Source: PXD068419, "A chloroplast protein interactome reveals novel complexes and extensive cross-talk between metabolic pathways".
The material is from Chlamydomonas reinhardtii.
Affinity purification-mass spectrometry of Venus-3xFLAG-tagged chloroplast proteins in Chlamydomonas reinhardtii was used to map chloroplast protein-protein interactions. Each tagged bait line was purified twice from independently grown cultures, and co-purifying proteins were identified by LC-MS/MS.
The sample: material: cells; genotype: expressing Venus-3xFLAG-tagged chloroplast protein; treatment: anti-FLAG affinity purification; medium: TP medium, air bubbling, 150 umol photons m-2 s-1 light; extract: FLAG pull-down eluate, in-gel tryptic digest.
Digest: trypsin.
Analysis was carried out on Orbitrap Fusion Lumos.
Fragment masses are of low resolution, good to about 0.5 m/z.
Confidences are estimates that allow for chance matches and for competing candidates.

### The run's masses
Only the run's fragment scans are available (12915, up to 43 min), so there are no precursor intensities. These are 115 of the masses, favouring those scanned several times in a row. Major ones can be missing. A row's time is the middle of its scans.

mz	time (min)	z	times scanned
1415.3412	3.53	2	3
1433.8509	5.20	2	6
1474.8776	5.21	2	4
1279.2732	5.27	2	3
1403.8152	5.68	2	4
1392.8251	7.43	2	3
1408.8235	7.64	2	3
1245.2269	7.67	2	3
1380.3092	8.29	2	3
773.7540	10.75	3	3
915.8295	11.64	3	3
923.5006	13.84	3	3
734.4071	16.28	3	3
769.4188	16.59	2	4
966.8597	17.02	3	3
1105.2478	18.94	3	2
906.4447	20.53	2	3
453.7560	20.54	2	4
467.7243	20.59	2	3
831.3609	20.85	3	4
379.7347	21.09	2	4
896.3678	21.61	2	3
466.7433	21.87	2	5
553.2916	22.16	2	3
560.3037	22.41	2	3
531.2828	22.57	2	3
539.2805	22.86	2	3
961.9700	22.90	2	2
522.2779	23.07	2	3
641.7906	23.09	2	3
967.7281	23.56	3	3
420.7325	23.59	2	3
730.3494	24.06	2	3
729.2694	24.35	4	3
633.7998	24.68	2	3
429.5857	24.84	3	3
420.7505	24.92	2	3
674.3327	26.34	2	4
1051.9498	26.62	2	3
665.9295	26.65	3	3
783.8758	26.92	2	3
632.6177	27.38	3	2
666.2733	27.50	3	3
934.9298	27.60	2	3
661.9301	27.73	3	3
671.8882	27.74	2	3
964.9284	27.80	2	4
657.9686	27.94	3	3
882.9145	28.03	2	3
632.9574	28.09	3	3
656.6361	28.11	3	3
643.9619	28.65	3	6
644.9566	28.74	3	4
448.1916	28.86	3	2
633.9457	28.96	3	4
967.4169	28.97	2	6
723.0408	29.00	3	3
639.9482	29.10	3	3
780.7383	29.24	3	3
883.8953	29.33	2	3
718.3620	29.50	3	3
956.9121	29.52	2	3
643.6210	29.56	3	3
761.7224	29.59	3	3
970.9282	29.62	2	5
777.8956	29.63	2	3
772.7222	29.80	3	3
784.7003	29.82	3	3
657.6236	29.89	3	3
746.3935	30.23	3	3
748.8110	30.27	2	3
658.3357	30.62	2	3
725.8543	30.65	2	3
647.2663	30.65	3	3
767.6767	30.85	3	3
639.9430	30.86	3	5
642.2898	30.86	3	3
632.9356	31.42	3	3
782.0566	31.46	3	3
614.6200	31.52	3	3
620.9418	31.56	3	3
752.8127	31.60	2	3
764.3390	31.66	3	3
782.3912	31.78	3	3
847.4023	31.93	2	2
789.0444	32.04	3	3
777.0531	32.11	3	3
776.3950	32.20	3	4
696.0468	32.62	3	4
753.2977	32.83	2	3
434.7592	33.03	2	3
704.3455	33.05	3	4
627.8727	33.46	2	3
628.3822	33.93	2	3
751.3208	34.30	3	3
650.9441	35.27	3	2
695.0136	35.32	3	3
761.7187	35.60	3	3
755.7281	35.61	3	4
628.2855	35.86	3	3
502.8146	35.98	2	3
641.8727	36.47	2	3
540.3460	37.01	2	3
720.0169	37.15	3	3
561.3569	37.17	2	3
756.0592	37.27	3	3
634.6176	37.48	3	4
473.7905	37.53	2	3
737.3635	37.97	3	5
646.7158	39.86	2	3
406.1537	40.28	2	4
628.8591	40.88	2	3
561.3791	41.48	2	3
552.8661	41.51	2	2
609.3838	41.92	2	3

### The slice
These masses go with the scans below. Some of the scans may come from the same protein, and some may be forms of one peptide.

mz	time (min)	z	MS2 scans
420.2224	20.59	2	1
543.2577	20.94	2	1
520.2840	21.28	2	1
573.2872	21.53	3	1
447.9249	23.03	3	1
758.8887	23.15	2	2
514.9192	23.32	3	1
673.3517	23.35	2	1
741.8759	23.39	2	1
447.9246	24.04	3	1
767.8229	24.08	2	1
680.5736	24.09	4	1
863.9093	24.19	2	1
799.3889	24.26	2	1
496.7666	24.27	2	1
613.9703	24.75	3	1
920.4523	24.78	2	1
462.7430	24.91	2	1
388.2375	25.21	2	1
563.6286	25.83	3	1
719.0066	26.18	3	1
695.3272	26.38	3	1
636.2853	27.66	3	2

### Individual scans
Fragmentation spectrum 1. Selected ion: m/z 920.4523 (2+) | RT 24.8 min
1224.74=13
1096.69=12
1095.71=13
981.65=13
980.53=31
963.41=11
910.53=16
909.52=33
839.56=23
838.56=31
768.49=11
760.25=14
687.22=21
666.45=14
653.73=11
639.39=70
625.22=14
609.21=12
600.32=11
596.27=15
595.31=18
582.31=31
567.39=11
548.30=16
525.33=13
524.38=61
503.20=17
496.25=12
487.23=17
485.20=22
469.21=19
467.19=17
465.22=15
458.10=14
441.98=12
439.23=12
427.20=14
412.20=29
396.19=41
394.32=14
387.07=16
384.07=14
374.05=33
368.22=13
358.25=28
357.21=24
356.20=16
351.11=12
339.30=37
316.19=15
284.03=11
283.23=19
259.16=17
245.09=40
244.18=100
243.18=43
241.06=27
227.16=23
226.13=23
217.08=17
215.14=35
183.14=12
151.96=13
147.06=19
Identified fragments:
  147.06 y1
  215.14 a2
  226.13 y2-H2O
  227.16 y2-NH3
  243.18 b2
  244.18 y2
  339.30 y3-H2O
  357.21 y3
  358.25 b3
  467.19 y4-H2O
  469.21 b4-H2O
  485.20 y4
  487.23 b4
  548.30 y11²⁺
  582.31 y5
  639.39 y6
  838.56 y8
  909.52 y9
  910.53 y9 M+1
  980.53 y10
  981.65 y10 M+1
  1095.71 y11
  1096.69 y11 M+1
  1224.74 y12
Peptide call: LEDEEEDAAAKGPQLPK
Assignment confidence: 0.99

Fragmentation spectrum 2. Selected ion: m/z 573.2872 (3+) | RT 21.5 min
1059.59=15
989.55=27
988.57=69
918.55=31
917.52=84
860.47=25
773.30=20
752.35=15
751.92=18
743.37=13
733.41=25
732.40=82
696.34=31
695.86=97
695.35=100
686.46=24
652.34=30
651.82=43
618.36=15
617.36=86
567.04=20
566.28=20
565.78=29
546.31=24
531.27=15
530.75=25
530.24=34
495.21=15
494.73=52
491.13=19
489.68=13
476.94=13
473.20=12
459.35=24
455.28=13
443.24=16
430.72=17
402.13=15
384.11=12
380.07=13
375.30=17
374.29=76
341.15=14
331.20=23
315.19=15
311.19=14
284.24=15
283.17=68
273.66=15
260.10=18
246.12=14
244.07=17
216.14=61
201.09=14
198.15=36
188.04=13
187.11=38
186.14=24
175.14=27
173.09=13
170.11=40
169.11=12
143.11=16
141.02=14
Identified fragments:
  175.14 y1
  198.15 b3-H2O
  216.14 b3
  246.12 y2
  273.66 y5²⁺
  311.19 b4-H2O
  374.29 y3
  375.30 y3 M+1
  430.72 y8²⁺
  455.28 b6-H2O
  459.35 y9²⁺
  473.20 b6
  494.73 y10²⁺
  530.24 y11²⁺
  546.31 y5
  565.78 y12²⁺
  617.36 y6
  618.36 y6 M+1
  651.82 y14²⁺
  695.35 y15²⁺
  732.40 y7
  733.41 y7 M+1
  751.92 y16²⁺
  860.47 y8
  917.52 y9
  918.55 y9 M+1
  988.57 y10
  989.55 y10 M+1
  1059.59 y11
Peptide call: GGTLSGDAAAGKDAGDKAR
Assignment confidence: 0.99

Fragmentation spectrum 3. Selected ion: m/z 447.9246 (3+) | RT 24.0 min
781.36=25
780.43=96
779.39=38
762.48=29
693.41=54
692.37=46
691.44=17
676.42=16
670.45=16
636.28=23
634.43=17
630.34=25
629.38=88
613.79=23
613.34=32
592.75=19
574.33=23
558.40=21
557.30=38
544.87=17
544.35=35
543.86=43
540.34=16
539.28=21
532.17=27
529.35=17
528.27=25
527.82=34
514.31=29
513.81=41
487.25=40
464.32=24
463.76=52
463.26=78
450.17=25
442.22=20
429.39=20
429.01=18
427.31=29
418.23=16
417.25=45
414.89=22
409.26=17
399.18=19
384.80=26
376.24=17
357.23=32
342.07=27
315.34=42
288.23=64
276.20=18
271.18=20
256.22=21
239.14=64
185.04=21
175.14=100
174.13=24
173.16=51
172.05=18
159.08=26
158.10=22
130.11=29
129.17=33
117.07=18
Identified fragments:
  158.10 y1-NH3
  175.14 y1
  256.22 b2
  271.18 y2-NH3 or b7³⁺
  288.23 y2
  315.34 y5²⁺
  357.23 b6²⁺
  417.25 y3
  418.23 y3 M+1
  463.26 b8²⁺
  487.25 y8²⁺
  514.31 y4-H2O
  527.82 b9²⁺
  532.17 y4
  543.86 y9²⁺
  557.30 b5
  629.38 y5
  630.34 y5 M+1
Peptide call: VRITSRPDELR
Assignment confidence: 0.99

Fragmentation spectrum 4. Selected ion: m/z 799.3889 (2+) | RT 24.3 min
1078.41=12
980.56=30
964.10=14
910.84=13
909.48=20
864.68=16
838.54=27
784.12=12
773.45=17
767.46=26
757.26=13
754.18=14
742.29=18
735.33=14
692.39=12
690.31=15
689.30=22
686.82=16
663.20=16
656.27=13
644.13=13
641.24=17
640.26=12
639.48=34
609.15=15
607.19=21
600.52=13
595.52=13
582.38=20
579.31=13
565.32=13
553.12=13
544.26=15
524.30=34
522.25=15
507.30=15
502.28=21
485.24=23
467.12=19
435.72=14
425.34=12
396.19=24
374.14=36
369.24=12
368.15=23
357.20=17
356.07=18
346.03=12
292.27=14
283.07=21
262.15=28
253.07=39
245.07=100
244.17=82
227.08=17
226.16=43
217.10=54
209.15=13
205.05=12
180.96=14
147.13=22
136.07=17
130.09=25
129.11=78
Against scan 1, this peptide measures about 242.13 Da lighter. Recurring here: that scan's y1, y2, y5, y6, y8, y9 and y10. Shifted by that mass: scan 1's b4 to 245.07 (b2 here).
Identified fragments:
  129.11 y1-H2O
  147.13 y1
  217.10 a2
  226.16 y2-H2O
  244.17 y2
  245.07 b2
  356.07 b3-H2O
  374.14 b3
  485.24 y4 or b4-H2O
  565.32 y5-NH3
  582.38 y5
  639.48 y6
  689.30 b6
  742.29 b7-H2O
  767.46 y7
  838.54 y8
  909.48 y9
  980.56 y10
Peptide call: DEEEDAAAKGPQLPK
Assignment confidence: 0.99

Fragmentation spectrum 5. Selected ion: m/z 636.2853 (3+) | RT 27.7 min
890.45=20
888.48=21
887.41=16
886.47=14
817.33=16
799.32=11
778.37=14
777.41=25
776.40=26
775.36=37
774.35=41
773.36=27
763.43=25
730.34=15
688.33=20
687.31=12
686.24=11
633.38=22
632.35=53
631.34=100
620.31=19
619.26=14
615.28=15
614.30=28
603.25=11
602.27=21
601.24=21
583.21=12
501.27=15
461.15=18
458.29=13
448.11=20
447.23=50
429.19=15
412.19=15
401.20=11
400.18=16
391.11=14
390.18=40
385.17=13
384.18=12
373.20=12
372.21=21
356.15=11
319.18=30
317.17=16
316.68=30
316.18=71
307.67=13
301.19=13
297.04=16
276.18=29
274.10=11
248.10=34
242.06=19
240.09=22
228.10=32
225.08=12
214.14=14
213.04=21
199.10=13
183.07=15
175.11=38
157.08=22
Identified fragments: -
Peptide call: no reliable match

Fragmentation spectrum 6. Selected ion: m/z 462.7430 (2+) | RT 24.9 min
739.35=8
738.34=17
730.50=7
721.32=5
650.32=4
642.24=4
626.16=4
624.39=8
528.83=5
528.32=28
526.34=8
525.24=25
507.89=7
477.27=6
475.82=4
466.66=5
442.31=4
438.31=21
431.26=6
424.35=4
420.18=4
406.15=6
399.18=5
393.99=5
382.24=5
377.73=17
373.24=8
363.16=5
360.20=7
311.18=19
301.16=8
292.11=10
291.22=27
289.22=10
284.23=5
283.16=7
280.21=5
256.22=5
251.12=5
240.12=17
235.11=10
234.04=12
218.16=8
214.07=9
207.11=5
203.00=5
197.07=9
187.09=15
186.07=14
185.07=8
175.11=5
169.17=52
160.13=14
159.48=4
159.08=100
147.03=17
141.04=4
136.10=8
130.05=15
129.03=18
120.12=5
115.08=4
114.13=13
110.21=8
Identified fragments:
  120.12 Imm-F
  129.03 y1-H2O
  147.03 y1
  159.08 a2
  169.17 b2-H2O
  187.09 b2
  234.04 y2
  283.16 b3-H2O
  291.22 y3
  301.16 b3
  382.24 b4-H2O
  420.18 y4-H2O
  438.31 y4
  525.24 y5
  526.34 y5 M+1
  624.39 y6
  721.32 y7-NH3
  738.34 y7
  739.35 y7 M+1
Peptide call: SVNVSFGSK
Assignment confidence: 0.99

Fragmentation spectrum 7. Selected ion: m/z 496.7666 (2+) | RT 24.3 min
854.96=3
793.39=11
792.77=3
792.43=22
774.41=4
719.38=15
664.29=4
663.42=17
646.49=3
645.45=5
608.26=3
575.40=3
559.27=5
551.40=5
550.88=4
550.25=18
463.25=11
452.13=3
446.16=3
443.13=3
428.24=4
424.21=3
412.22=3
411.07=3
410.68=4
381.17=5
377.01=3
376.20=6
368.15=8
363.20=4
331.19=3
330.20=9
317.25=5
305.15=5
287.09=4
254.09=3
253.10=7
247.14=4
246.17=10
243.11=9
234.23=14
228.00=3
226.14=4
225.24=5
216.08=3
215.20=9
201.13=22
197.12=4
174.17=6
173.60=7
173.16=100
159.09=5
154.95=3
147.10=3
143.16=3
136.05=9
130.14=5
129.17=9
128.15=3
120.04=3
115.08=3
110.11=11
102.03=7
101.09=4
Identified fragments:
  129.17 y1-H2O
  147.10 y1
  173.16 a2
  201.13 b2
  234.23 y2
  305.15 y3
  330.20 b3
  376.20 y4
  463.25 y5
  550.25 y6
  645.45 y7-H2O
  663.42 y7
  664.29 y7 M+1
  774.41 y8-H2O
  792.43 y8
Peptide call: SLELSSAASK
Assignment confidence: 0.99

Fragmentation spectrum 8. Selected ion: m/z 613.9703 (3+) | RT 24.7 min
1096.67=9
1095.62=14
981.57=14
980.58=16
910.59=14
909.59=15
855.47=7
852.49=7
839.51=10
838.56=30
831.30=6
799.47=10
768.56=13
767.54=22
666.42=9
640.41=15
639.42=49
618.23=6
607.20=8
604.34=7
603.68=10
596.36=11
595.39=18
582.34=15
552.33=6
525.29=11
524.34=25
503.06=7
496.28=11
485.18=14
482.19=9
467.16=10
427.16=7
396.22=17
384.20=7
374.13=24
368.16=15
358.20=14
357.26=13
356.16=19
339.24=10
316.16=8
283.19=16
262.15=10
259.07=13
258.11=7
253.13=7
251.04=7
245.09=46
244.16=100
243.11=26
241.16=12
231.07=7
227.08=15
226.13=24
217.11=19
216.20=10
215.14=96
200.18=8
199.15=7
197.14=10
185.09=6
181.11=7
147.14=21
Same neutral mass as scan 1, at another charge and at about the same time. Shared peaks include that scan's y2, y3, y5, y6, y8, y9, y10 and y11.
Identified fragments:
  147.14 y1
  215.14 a2
  226.13 y2-H2O or b2-NH3
  243.11 b2
  244.16 y2
  339.24 y3-H2O
  357.26 y3
  358.20 b3
  384.20 y7²⁺
  582.34 y5
  639.42 y6
  640.41 y6 M+1
  767.54 y7
  768.56 y7 M+1
  838.56 y8
  839.51 y8 M+1
  909.59 y9
  980.58 y10
  1095.62 y11
  1096.67 y11 M+1
Peptide call: LEDEEEDAAAKGPQLPK
Assignment confidence: 0.99

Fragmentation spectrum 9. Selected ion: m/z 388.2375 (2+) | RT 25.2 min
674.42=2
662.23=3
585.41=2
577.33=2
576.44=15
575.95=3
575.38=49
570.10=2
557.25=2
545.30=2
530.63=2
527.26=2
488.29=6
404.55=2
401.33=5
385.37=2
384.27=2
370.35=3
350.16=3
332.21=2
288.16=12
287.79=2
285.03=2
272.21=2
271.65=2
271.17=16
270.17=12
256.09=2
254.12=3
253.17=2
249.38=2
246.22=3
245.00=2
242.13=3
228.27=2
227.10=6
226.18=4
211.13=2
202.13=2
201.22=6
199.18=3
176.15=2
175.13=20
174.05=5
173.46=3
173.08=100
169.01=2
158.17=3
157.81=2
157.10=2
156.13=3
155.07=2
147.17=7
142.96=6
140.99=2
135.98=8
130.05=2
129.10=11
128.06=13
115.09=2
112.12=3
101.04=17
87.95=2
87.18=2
Identified fragments:
  158.17 y1-NH3
  173.08 a2
  175.13 y1
  201.22 b2
  270.17 b3-H2O or y2-H2O
  271.17 y2-NH3 or b3-NH3
  288.16 b3 or y2
  401.33 y3
  575.38 y5
  674.42 y6
Peptide call: TVSSILR
Assignment confidence: 0.99

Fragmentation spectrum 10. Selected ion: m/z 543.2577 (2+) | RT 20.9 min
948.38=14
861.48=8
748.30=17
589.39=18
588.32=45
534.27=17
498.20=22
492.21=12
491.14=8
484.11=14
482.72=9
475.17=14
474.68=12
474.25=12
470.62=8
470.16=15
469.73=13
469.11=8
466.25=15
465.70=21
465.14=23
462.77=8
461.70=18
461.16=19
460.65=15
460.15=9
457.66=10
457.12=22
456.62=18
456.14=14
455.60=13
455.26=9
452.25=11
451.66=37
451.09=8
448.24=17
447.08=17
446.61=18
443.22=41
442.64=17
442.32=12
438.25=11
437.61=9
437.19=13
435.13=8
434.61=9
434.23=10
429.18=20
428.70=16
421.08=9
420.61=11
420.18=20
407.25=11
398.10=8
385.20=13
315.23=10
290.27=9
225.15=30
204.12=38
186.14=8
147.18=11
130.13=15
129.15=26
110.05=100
Identified fragments:
  147.18 y1
  186.14 y2-H2O
  204.12 y2
  225.15 b2
  420.18 y4
  470.16 a4
  474.25 y5-NH3
  474.68 y9²⁺
  491.14 y5
  498.20 b4
  534.27 p-H2O²⁺
  588.32 y6
  589.39 y6 M+1
  748.30 y7
  861.48 y8
  948.38 y9
Peptide call: HSLC(+57.02)PASEGK
Assignment confidence: 0.99

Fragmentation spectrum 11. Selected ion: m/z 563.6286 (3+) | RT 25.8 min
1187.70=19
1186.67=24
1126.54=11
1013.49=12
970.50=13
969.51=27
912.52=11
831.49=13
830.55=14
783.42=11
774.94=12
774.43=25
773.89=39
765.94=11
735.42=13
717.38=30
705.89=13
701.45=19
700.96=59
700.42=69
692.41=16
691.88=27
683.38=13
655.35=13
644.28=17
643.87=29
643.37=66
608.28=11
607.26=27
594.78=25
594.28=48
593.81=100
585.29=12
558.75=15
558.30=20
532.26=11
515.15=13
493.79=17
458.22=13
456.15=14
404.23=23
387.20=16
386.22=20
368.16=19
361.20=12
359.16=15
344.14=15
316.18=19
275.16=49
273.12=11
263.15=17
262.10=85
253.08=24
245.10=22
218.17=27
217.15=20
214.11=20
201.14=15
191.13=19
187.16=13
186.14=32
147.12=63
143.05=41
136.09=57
Identified fragments:
  143.05 b2
  147.12 y1
  201.14 y2-NH3
  218.17 y2
  262.10 a3
  275.16 y3
  359.16 y7²⁺
  386.22 b4-H2O or y4-H2O
  404.23 y4 or b4
  493.79 y9²⁺
  532.26 y5
  558.30 y10²⁺
  593.81 y11²⁺
  643.37 y12²⁺ or b12²⁺
  700.42 y13²⁺
  717.38 y7
  773.89 y14²⁺
  830.55 y8
  969.51 y9-NH3
  970.50 y9-NH3 M+1
  1186.67 y11
  1187.70 y11 M+1
Peptide call: AAFNVAERLGQQEGAK
Assignment confidence: 0.99

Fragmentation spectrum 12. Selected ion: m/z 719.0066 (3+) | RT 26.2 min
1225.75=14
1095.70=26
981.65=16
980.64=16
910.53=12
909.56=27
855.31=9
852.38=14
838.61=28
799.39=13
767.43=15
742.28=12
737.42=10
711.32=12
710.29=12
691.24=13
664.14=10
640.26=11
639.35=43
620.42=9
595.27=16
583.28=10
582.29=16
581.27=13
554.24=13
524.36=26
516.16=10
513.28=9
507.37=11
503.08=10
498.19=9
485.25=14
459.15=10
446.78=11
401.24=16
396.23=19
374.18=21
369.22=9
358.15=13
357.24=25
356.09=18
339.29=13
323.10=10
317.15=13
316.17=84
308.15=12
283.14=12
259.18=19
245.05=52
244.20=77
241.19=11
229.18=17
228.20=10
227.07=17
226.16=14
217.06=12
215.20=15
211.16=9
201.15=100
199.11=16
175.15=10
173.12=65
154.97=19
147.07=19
Against scan 1, this peptide measures about 315.11 Da heavier. Recurring here: scan 1's y3, y4, y5, y6, y8, y9, y10 and y11.
Identified fragments:
  147.07 y1
  173.12 a2
  201.15 b2
  226.16 y2-H2O
  244.20 y2
  316.17 b3
  339.29 y3-H2O
  357.24 y3
  401.24 a4
  485.25 y4
  582.29 y5
  639.35 y6
  640.26 y6 M+1
  767.43 y7
  799.39 y15²⁺
  838.61 y8
  909.56 y9
  910.53 y9 M+1
  980.64 y10
  1095.70 y11
Peptide call: AEDLEDEEEDAAAKGPQLPK
Assignment confidence: 0.99

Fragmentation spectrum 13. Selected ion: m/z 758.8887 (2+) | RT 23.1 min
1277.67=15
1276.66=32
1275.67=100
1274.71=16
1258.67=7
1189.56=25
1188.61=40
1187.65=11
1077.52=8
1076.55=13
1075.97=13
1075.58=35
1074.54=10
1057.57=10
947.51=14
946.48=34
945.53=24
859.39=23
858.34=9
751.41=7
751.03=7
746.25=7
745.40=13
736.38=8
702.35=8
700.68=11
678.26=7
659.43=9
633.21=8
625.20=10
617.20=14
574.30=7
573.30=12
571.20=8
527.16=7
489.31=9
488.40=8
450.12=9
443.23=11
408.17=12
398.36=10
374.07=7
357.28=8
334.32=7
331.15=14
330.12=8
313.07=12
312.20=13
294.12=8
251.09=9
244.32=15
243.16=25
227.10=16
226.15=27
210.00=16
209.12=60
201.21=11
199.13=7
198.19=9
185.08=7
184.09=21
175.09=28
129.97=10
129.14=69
Identified fragments:
  175.09 y1
  226.15 b2-NH3
  243.16 b2
  312.20 b3-H2O
  330.12 b3
  357.28 y3-NH3
  443.23 b4
  488.40 y4
  617.20 y5
  659.43 b6
  702.35 y12²⁺
  745.40 y6
  746.25 y6 M+1
  858.34 y7
  945.53 y8
  1057.57 y9-NH3
  1074.54 y9
  1187.65 y10
  1274.71 y11
Peptide call: NKSLESLQENAQR
Assignment confidence: 0.99

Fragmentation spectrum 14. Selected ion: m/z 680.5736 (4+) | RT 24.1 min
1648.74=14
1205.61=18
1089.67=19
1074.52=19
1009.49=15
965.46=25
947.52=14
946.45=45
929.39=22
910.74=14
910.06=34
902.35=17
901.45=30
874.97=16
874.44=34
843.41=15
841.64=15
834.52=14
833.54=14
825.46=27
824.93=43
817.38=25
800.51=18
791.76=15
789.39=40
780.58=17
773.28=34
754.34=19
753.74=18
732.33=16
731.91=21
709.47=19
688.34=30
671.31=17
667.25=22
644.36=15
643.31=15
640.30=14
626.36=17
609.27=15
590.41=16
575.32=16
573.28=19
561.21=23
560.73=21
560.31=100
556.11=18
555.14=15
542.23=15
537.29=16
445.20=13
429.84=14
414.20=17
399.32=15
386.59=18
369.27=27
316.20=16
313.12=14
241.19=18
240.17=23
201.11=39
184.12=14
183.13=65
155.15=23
Identified fragments:
  183.13 b2-H2O
  201.11 b2
  445.20 b4 or y4-H2O
  542.23 y5-H2O
  556.11 b5-H2O
  560.31 y5
  671.31 y6-NH3
  688.34 y6
  731.91 y12²⁺
  773.28 b7
  780.58 y13-H2O²⁺
  789.39 y13²⁺
  817.38 y7
  824.93 y14²⁺
  874.44 y15²⁺
  910.06 y16²⁺
  929.39 y8-NH3
  946.45 y8
  947.52 y8 M+1
  1009.49 y18²⁺
  1074.52 y9
  1205.61 y10
  1648.74 y14
Peptide call: (+42.01)-SAEDEKAQAVADEKMQEEKPNTTK
Assignment confidence: 0.99

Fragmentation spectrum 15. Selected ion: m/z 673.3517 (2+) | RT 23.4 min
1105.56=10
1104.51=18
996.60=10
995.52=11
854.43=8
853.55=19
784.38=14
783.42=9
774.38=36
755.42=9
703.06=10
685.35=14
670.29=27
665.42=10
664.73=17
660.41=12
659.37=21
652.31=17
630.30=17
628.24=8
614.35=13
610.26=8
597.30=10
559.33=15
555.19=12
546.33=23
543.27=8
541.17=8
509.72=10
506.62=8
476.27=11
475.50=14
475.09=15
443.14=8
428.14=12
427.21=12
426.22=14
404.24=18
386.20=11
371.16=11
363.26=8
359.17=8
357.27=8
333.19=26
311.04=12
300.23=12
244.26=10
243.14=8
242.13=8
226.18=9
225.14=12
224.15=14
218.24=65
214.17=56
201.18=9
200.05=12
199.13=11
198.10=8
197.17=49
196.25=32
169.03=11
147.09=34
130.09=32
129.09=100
Identified fragments:
  129.09 y1-H2O
  147.09 y1
  200.05 y2-H2O
  214.17 a2
  218.24 y2
  224.15 b2-H2O
  242.13 b2
  333.19 y3
  386.20 y4-H2O
  404.24 y4
  426.22 b4-H2O
  546.33 y6
  555.19 b5-NH3
  659.37 y7
  670.29 b6-NH3
  774.38 y8
  783.42 b7-NH3
  995.52 b10-H2O
  1104.51 y11
  1105.56 y11 M+1
Peptide call: QLSDKDLAAADAK
Assignment confidence: 0.99

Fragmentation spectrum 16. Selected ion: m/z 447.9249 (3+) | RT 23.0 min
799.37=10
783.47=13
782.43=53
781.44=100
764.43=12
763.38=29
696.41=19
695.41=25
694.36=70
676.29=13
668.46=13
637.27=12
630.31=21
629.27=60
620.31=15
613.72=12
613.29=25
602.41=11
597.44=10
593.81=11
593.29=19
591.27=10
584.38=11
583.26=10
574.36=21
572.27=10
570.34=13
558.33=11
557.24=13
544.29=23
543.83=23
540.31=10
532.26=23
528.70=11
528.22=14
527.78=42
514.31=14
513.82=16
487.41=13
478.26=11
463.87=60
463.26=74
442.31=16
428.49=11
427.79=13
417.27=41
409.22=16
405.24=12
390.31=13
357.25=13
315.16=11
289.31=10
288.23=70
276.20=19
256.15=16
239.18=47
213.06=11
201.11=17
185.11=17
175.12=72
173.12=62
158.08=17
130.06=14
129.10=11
The same precursor as scan 3. Recurring here: that scan's y1, y2, y3, y4, y5, y5²⁺, y8²⁺ and y9²⁺.
Identified fragments:
  158.08 y1-NH3
  175.12 y1
  185.11 b3²⁺
  256.15 b2
  288.23 y2
  315.16 y5²⁺
  357.25 b6²⁺
  417.27 y3
  463.26 b8²⁺
  487.41 y8²⁺
  514.31 y4-H2O
  527.78 b9²⁺
  532.26 y4
  543.83 y9²⁺
  584.38 b10²⁺
  629.27 y5
  630.31 y5 M+1
Peptide call: VRITSRPDELR
Assignment confidence: 0.99

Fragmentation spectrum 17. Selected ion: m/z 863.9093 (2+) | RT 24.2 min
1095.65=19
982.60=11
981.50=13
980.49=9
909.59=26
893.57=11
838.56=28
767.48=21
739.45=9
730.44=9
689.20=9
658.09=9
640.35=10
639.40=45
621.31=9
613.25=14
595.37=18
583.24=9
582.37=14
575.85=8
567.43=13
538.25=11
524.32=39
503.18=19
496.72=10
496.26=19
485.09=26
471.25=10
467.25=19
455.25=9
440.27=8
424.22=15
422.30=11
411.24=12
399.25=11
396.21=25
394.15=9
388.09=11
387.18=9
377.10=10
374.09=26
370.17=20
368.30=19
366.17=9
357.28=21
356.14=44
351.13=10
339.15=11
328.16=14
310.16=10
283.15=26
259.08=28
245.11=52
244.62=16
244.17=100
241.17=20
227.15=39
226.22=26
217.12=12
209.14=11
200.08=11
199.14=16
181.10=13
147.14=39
Compared with scan 8, this peptide measures about 113.09 Da lighter. Shared peaks include scan 8's y3, y5, y6, y7, y8, y9, y10 and y11.
Identified fragments:
  147.14 y1
  217.12 a2
  226.22 y2-H2O
  227.15 b2-H2O or y2-NH3
  244.17 y2
  356.14 b3-H2O
  357.28 y3
  374.09 b3
  455.25 y9²⁺
  485.09 b4-H2O
  503.18 b4
  582.37 y5
  639.40 y6
  640.35 y6 M+1
  767.48 y7
  838.56 y8
  909.59 y9
  980.49 y10
  1095.65 y11
Peptide call: EDEEEDAAAKGPQLPK
Assignment confidence: 0.99

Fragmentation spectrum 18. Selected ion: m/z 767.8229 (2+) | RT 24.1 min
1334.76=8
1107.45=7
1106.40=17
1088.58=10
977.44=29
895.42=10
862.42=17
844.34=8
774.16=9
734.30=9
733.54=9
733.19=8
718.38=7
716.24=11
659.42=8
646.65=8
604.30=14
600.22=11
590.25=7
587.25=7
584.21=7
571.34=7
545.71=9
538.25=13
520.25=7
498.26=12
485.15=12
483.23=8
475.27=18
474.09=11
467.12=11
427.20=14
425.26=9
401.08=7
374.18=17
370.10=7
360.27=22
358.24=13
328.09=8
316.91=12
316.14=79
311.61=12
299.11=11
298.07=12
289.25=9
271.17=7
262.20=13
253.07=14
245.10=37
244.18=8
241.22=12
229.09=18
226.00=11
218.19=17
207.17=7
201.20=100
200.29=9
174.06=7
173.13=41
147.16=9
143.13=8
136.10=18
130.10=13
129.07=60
Compared with scan 12, the neutral mass is about 620.37 Da lighter. The peaks in common include scan 12's b2, b3 and y1. Moved by the same mass: that scan's y8 to 218.19 (y2 here), y9 to 289.25 (y3 here), y10 to 360.27 (y4 here), y11 to 475.27 (y5 here).
Identified fragments:
  129.07 y1-H2O
  147.16 y1
  173.13 a2
  201.20 b2
  218.19 y2
  271.17 y3-H2O
  289.25 y3
  298.07 b3-H2O
  316.14 b3
  358.24 y7-H2O²⁺
  360.27 y4
  475.27 y5
  587.25 y6-NH3
  604.30 y6
  844.34 y8-H2O
  862.42 y8
  977.44 y9
  1106.40 y10
  1107.45 y10 M+1
  1334.76 y12
Peptide call: AEDLEDEEEDAAAK
Assignment confidence: 0.99

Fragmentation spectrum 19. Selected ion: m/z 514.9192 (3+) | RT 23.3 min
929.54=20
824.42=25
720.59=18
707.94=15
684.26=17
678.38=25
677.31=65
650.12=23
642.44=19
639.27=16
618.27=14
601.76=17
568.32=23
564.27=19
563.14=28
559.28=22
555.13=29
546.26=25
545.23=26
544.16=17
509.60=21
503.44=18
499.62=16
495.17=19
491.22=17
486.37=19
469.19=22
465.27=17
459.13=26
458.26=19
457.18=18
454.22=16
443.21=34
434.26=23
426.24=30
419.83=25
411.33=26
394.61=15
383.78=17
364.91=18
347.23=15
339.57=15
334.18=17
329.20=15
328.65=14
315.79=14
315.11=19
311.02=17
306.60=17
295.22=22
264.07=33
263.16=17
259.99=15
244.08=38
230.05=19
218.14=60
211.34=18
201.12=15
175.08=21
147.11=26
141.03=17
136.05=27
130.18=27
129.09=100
Identified fragments:
  129.09 y1-H2O
  147.11 y1
  201.12 y2-NH3
  218.14 y2
  315.11 b3
  329.20 y3-H2O
  347.23 y3
  426.24 b4-NH3
  434.26 y4
  443.21 b4
  486.37 y8²⁺
  491.22 b8²⁺
  545.23 y5-NH3
  677.31 y6
  678.38 y6 M+1
  707.94 y12²⁺
  824.42 y7
Peptide call: KGEKEFFDQSEAK
Assignment confidence: 0.99

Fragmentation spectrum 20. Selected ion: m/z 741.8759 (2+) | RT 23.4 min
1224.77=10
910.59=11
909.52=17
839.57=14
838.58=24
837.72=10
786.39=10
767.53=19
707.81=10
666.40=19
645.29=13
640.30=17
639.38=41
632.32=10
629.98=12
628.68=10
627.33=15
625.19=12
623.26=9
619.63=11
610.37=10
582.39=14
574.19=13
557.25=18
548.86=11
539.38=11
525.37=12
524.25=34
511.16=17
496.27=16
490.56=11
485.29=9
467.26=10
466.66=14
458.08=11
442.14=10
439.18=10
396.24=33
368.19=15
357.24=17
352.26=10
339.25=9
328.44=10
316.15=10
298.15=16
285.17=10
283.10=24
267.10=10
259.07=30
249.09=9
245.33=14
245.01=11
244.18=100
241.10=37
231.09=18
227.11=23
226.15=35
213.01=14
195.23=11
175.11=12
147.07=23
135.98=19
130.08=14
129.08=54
Compared with scan 4, the neutral mass is about 115.03 Da lighter. The peaks in common include scan 4's y1, y2, y5, y6, y7, y8 and y9. Moved by the same mass: scan 4's b3 to 259.07 (b2 here), b6 to 574.19 (b5 here).
Identified fragments:
  129.08 y1-H2O
  147.07 y1
  226.15 y2-H2O
  231.09 a2
  241.10 b2-H2O
  244.18 y2
  259.07 b2
  339.25 y3-H2O
  357.24 y3
  467.26 y4-H2O
  485.29 y4
  574.19 b5
  582.39 y5
  639.38 y6
  640.30 y6 M+1
  645.29 b6
  767.53 y7
  838.58 y8
  839.57 y8 M+1
  909.52 y9
  910.59 y9 M+1
  1224.77 y12
Peptide call: EEEDAAAKGPQLPK
Assignment confidence: 0.99

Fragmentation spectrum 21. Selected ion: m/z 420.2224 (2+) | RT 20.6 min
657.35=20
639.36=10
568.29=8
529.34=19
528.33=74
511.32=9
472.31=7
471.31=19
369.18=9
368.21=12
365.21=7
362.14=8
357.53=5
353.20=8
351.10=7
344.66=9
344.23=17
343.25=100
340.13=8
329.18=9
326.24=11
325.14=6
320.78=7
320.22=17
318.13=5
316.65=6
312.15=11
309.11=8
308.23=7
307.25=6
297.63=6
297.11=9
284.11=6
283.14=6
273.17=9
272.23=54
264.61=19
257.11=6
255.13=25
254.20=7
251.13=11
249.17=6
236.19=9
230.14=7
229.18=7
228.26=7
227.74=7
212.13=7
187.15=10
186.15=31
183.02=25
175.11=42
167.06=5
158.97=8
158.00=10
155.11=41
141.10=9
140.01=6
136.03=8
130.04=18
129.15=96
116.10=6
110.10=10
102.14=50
Identified fragments:
  155.11 a2
  175.11 y1
  183.02 b2
  236.19 y4²⁺
  254.20 y2-H2O
  255.13 y2-NH3
  272.23 y2
  312.15 b3
  329.18 y6²⁺
  343.25 y3
  351.10 b4-H2O
  471.31 y4
  472.31 y4 M+1
  511.32 y5-NH3
  528.33 y5
  529.34 y5 M+1
  568.29 b6
  639.36 y6-H2O
  657.35 y6
Peptide call: (-17.03)-QAEGKAPR
Assignment confidence: 0.99

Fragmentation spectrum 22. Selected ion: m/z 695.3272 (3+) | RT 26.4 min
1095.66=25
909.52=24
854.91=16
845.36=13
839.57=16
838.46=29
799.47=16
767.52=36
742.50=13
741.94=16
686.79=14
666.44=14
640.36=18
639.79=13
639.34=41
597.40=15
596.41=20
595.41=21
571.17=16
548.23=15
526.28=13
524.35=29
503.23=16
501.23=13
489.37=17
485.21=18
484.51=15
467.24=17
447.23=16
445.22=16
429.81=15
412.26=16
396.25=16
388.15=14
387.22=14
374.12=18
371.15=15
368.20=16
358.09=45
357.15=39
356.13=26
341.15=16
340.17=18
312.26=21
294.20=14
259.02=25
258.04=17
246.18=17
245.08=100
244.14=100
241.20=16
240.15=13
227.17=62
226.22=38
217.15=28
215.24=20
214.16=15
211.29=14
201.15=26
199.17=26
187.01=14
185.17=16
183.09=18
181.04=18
Relative to scan 12, this peptide measures about 71.04 Da lighter. The peaks in common include that scan's y3, y4, y6, y7, y8, y9, y11 and y15²⁺. Shifted by that mass: that scan's b3 to 245.08 (b2 here).
Identified fragments:
  217.15 a2
  226.22 y2-H2O
  244.14 y2
  245.08 b2
  340.17 y3-NH3 or b3-H2O
  357.15 y3
  358.09 b3
  467.24 y4-H2O
  485.21 y4
  548.23 y11²⁺
  639.34 y6
  741.94 y14²⁺
  767.52 y7
  799.47 y15²⁺
  838.46 y8
  839.57 y8 M+1
  909.52 y9
  1095.66 y11
Peptide call: EDLEDEEEDAAAKGPQLPK
Assignment confidence: 0.99

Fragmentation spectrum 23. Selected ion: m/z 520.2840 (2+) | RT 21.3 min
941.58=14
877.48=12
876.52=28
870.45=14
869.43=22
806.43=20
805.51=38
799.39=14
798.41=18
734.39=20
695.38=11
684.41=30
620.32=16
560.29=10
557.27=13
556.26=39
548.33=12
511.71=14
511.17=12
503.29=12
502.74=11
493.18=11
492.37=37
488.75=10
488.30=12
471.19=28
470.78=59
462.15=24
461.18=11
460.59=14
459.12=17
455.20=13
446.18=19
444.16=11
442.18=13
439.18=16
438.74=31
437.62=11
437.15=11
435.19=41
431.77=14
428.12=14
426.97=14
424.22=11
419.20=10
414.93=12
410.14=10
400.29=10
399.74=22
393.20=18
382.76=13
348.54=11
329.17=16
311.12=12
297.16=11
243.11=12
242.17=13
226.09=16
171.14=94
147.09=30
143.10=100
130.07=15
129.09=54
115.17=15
Identified fragments:
  129.09 y1-H2O
  143.10 a2
  147.09 y1
  171.14 b2
  242.17 b3
  393.20 y3
  399.74 y6²⁺
  435.19 y7²⁺
  470.78 y8²⁺
  511.17 p-H2O²⁺
  556.26 y4
  557.27 y4 M+1
  684.41 y5
  798.41 y6
  869.43 y7
  870.45 y7 M+1
Peptide call: VAANKYM(+15.99)VK
Assignment confidence: 0.99

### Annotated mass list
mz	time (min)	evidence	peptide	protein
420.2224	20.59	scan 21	(-17.03)-QAEGKAPR	Uncharacterized protein (A8HP90)
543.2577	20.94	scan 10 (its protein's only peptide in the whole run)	HSLC(+57.02)PASEGK	Uncharacterized protein (A8HQG3) (rests on one peptide)
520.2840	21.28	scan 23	VAANKYM(+15.99)VK	Uncharacterized protein (A8IZK3)
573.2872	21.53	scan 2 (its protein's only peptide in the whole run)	GGTLSGDAAAGKDAGDKAR	Lhl3 (rests on one peptide)
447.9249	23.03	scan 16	VRITSRPDELR	Uncharacterized protein (A0A2K3DWT8)
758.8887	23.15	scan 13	NKSLESLQENAQR	60S ribosomal protein L13 (A8IUV7)
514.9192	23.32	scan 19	KGEKEFFDQSEAK	Uncharacterized protein (A8HP90)
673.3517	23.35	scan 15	QLSDKDLAAADAK	DEK-C domain-containing protein (A8JH97)
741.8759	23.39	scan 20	EEEDAAAKGPQLPK	Uncharacterized protein (A0A2K3DWT8)
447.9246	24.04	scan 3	VRITSRPDELR	Uncharacterized protein (A0A2K3DWT8)
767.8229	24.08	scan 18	AEDLEDEEEDAAAK	Uncharacterized protein (A0A2K3DWT8)
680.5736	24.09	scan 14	(+42.01)-SAEDEKAQAVADEKMQEEKPNTTK	DEK-C domain-containing protein (A8JH97)
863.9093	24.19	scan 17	EDEEEDAAAKGPQLPK	Uncharacterized protein (A0A2K3DWT8)
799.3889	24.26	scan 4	DEEEDAAAKGPQLPK	Uncharacterized protein (A0A2K3DWT8)
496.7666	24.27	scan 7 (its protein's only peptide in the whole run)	SLELSSAASK	Lon N-terminal domain-containing protein (A0A2K3E436) (rests on one peptide)
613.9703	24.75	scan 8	LEDEEEDAAAKGPQLPK	Uncharacterized protein (A0A2K3DWT8)
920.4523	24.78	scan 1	LEDEEEDAAAKGPQLPK	Uncharacterized protein (A0A2K3DWT8)
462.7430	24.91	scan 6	SVNVSFGSK	Geranylgeranyl diphosphate reductase, chloroplastic (A8HNE8)
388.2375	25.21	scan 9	TVSSILR	Geranylgeranyl diphosphate reductase, chloroplastic (A8HNE8)
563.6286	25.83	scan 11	AAFNVAERLGQQEGAK	Uncharacterized protein (A0A2K3DWT8)
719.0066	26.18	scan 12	AEDLEDEEEDAAAKGPQLPK	Uncharacterized protein (A0A2K3DWT8)
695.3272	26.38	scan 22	EDLEDEEEDAAAKGPQLPK	Uncharacterized protein (A0A2K3DWT8)
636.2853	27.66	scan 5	unlabelled	-

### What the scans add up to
- Scans 1, 3, 4, 8, 11, 12, 16, 17, 18, 20 and 22: 9 peptides of Uncharacterized protein (CHLRE_03g167400v5, A0A2K3DWT8). These scans cover residues 249-295 of its 317 residues.
- Scans 6 and 9: 2 peptides of Geranylgeranyl diphosphate reductase, chloroplastic (CHLRE_01g050950v5, A8HNE8). These scans cover residues 470-476 and 487-495 of its 504 residues.
- Scans 14 and 15: 2 peptides of DEK-C domain-containing protein (CHLRE_12g513150v5, A8JH97). These scans cover residues 2-25 and 186-198 of its 484 residues.
- Scans 19 and 21: 2 peptides of Uncharacterized protein (CHLRE_01g011000v5, A8HP90). These scans cover residues 48-55 and 163-175 of its 223 residues.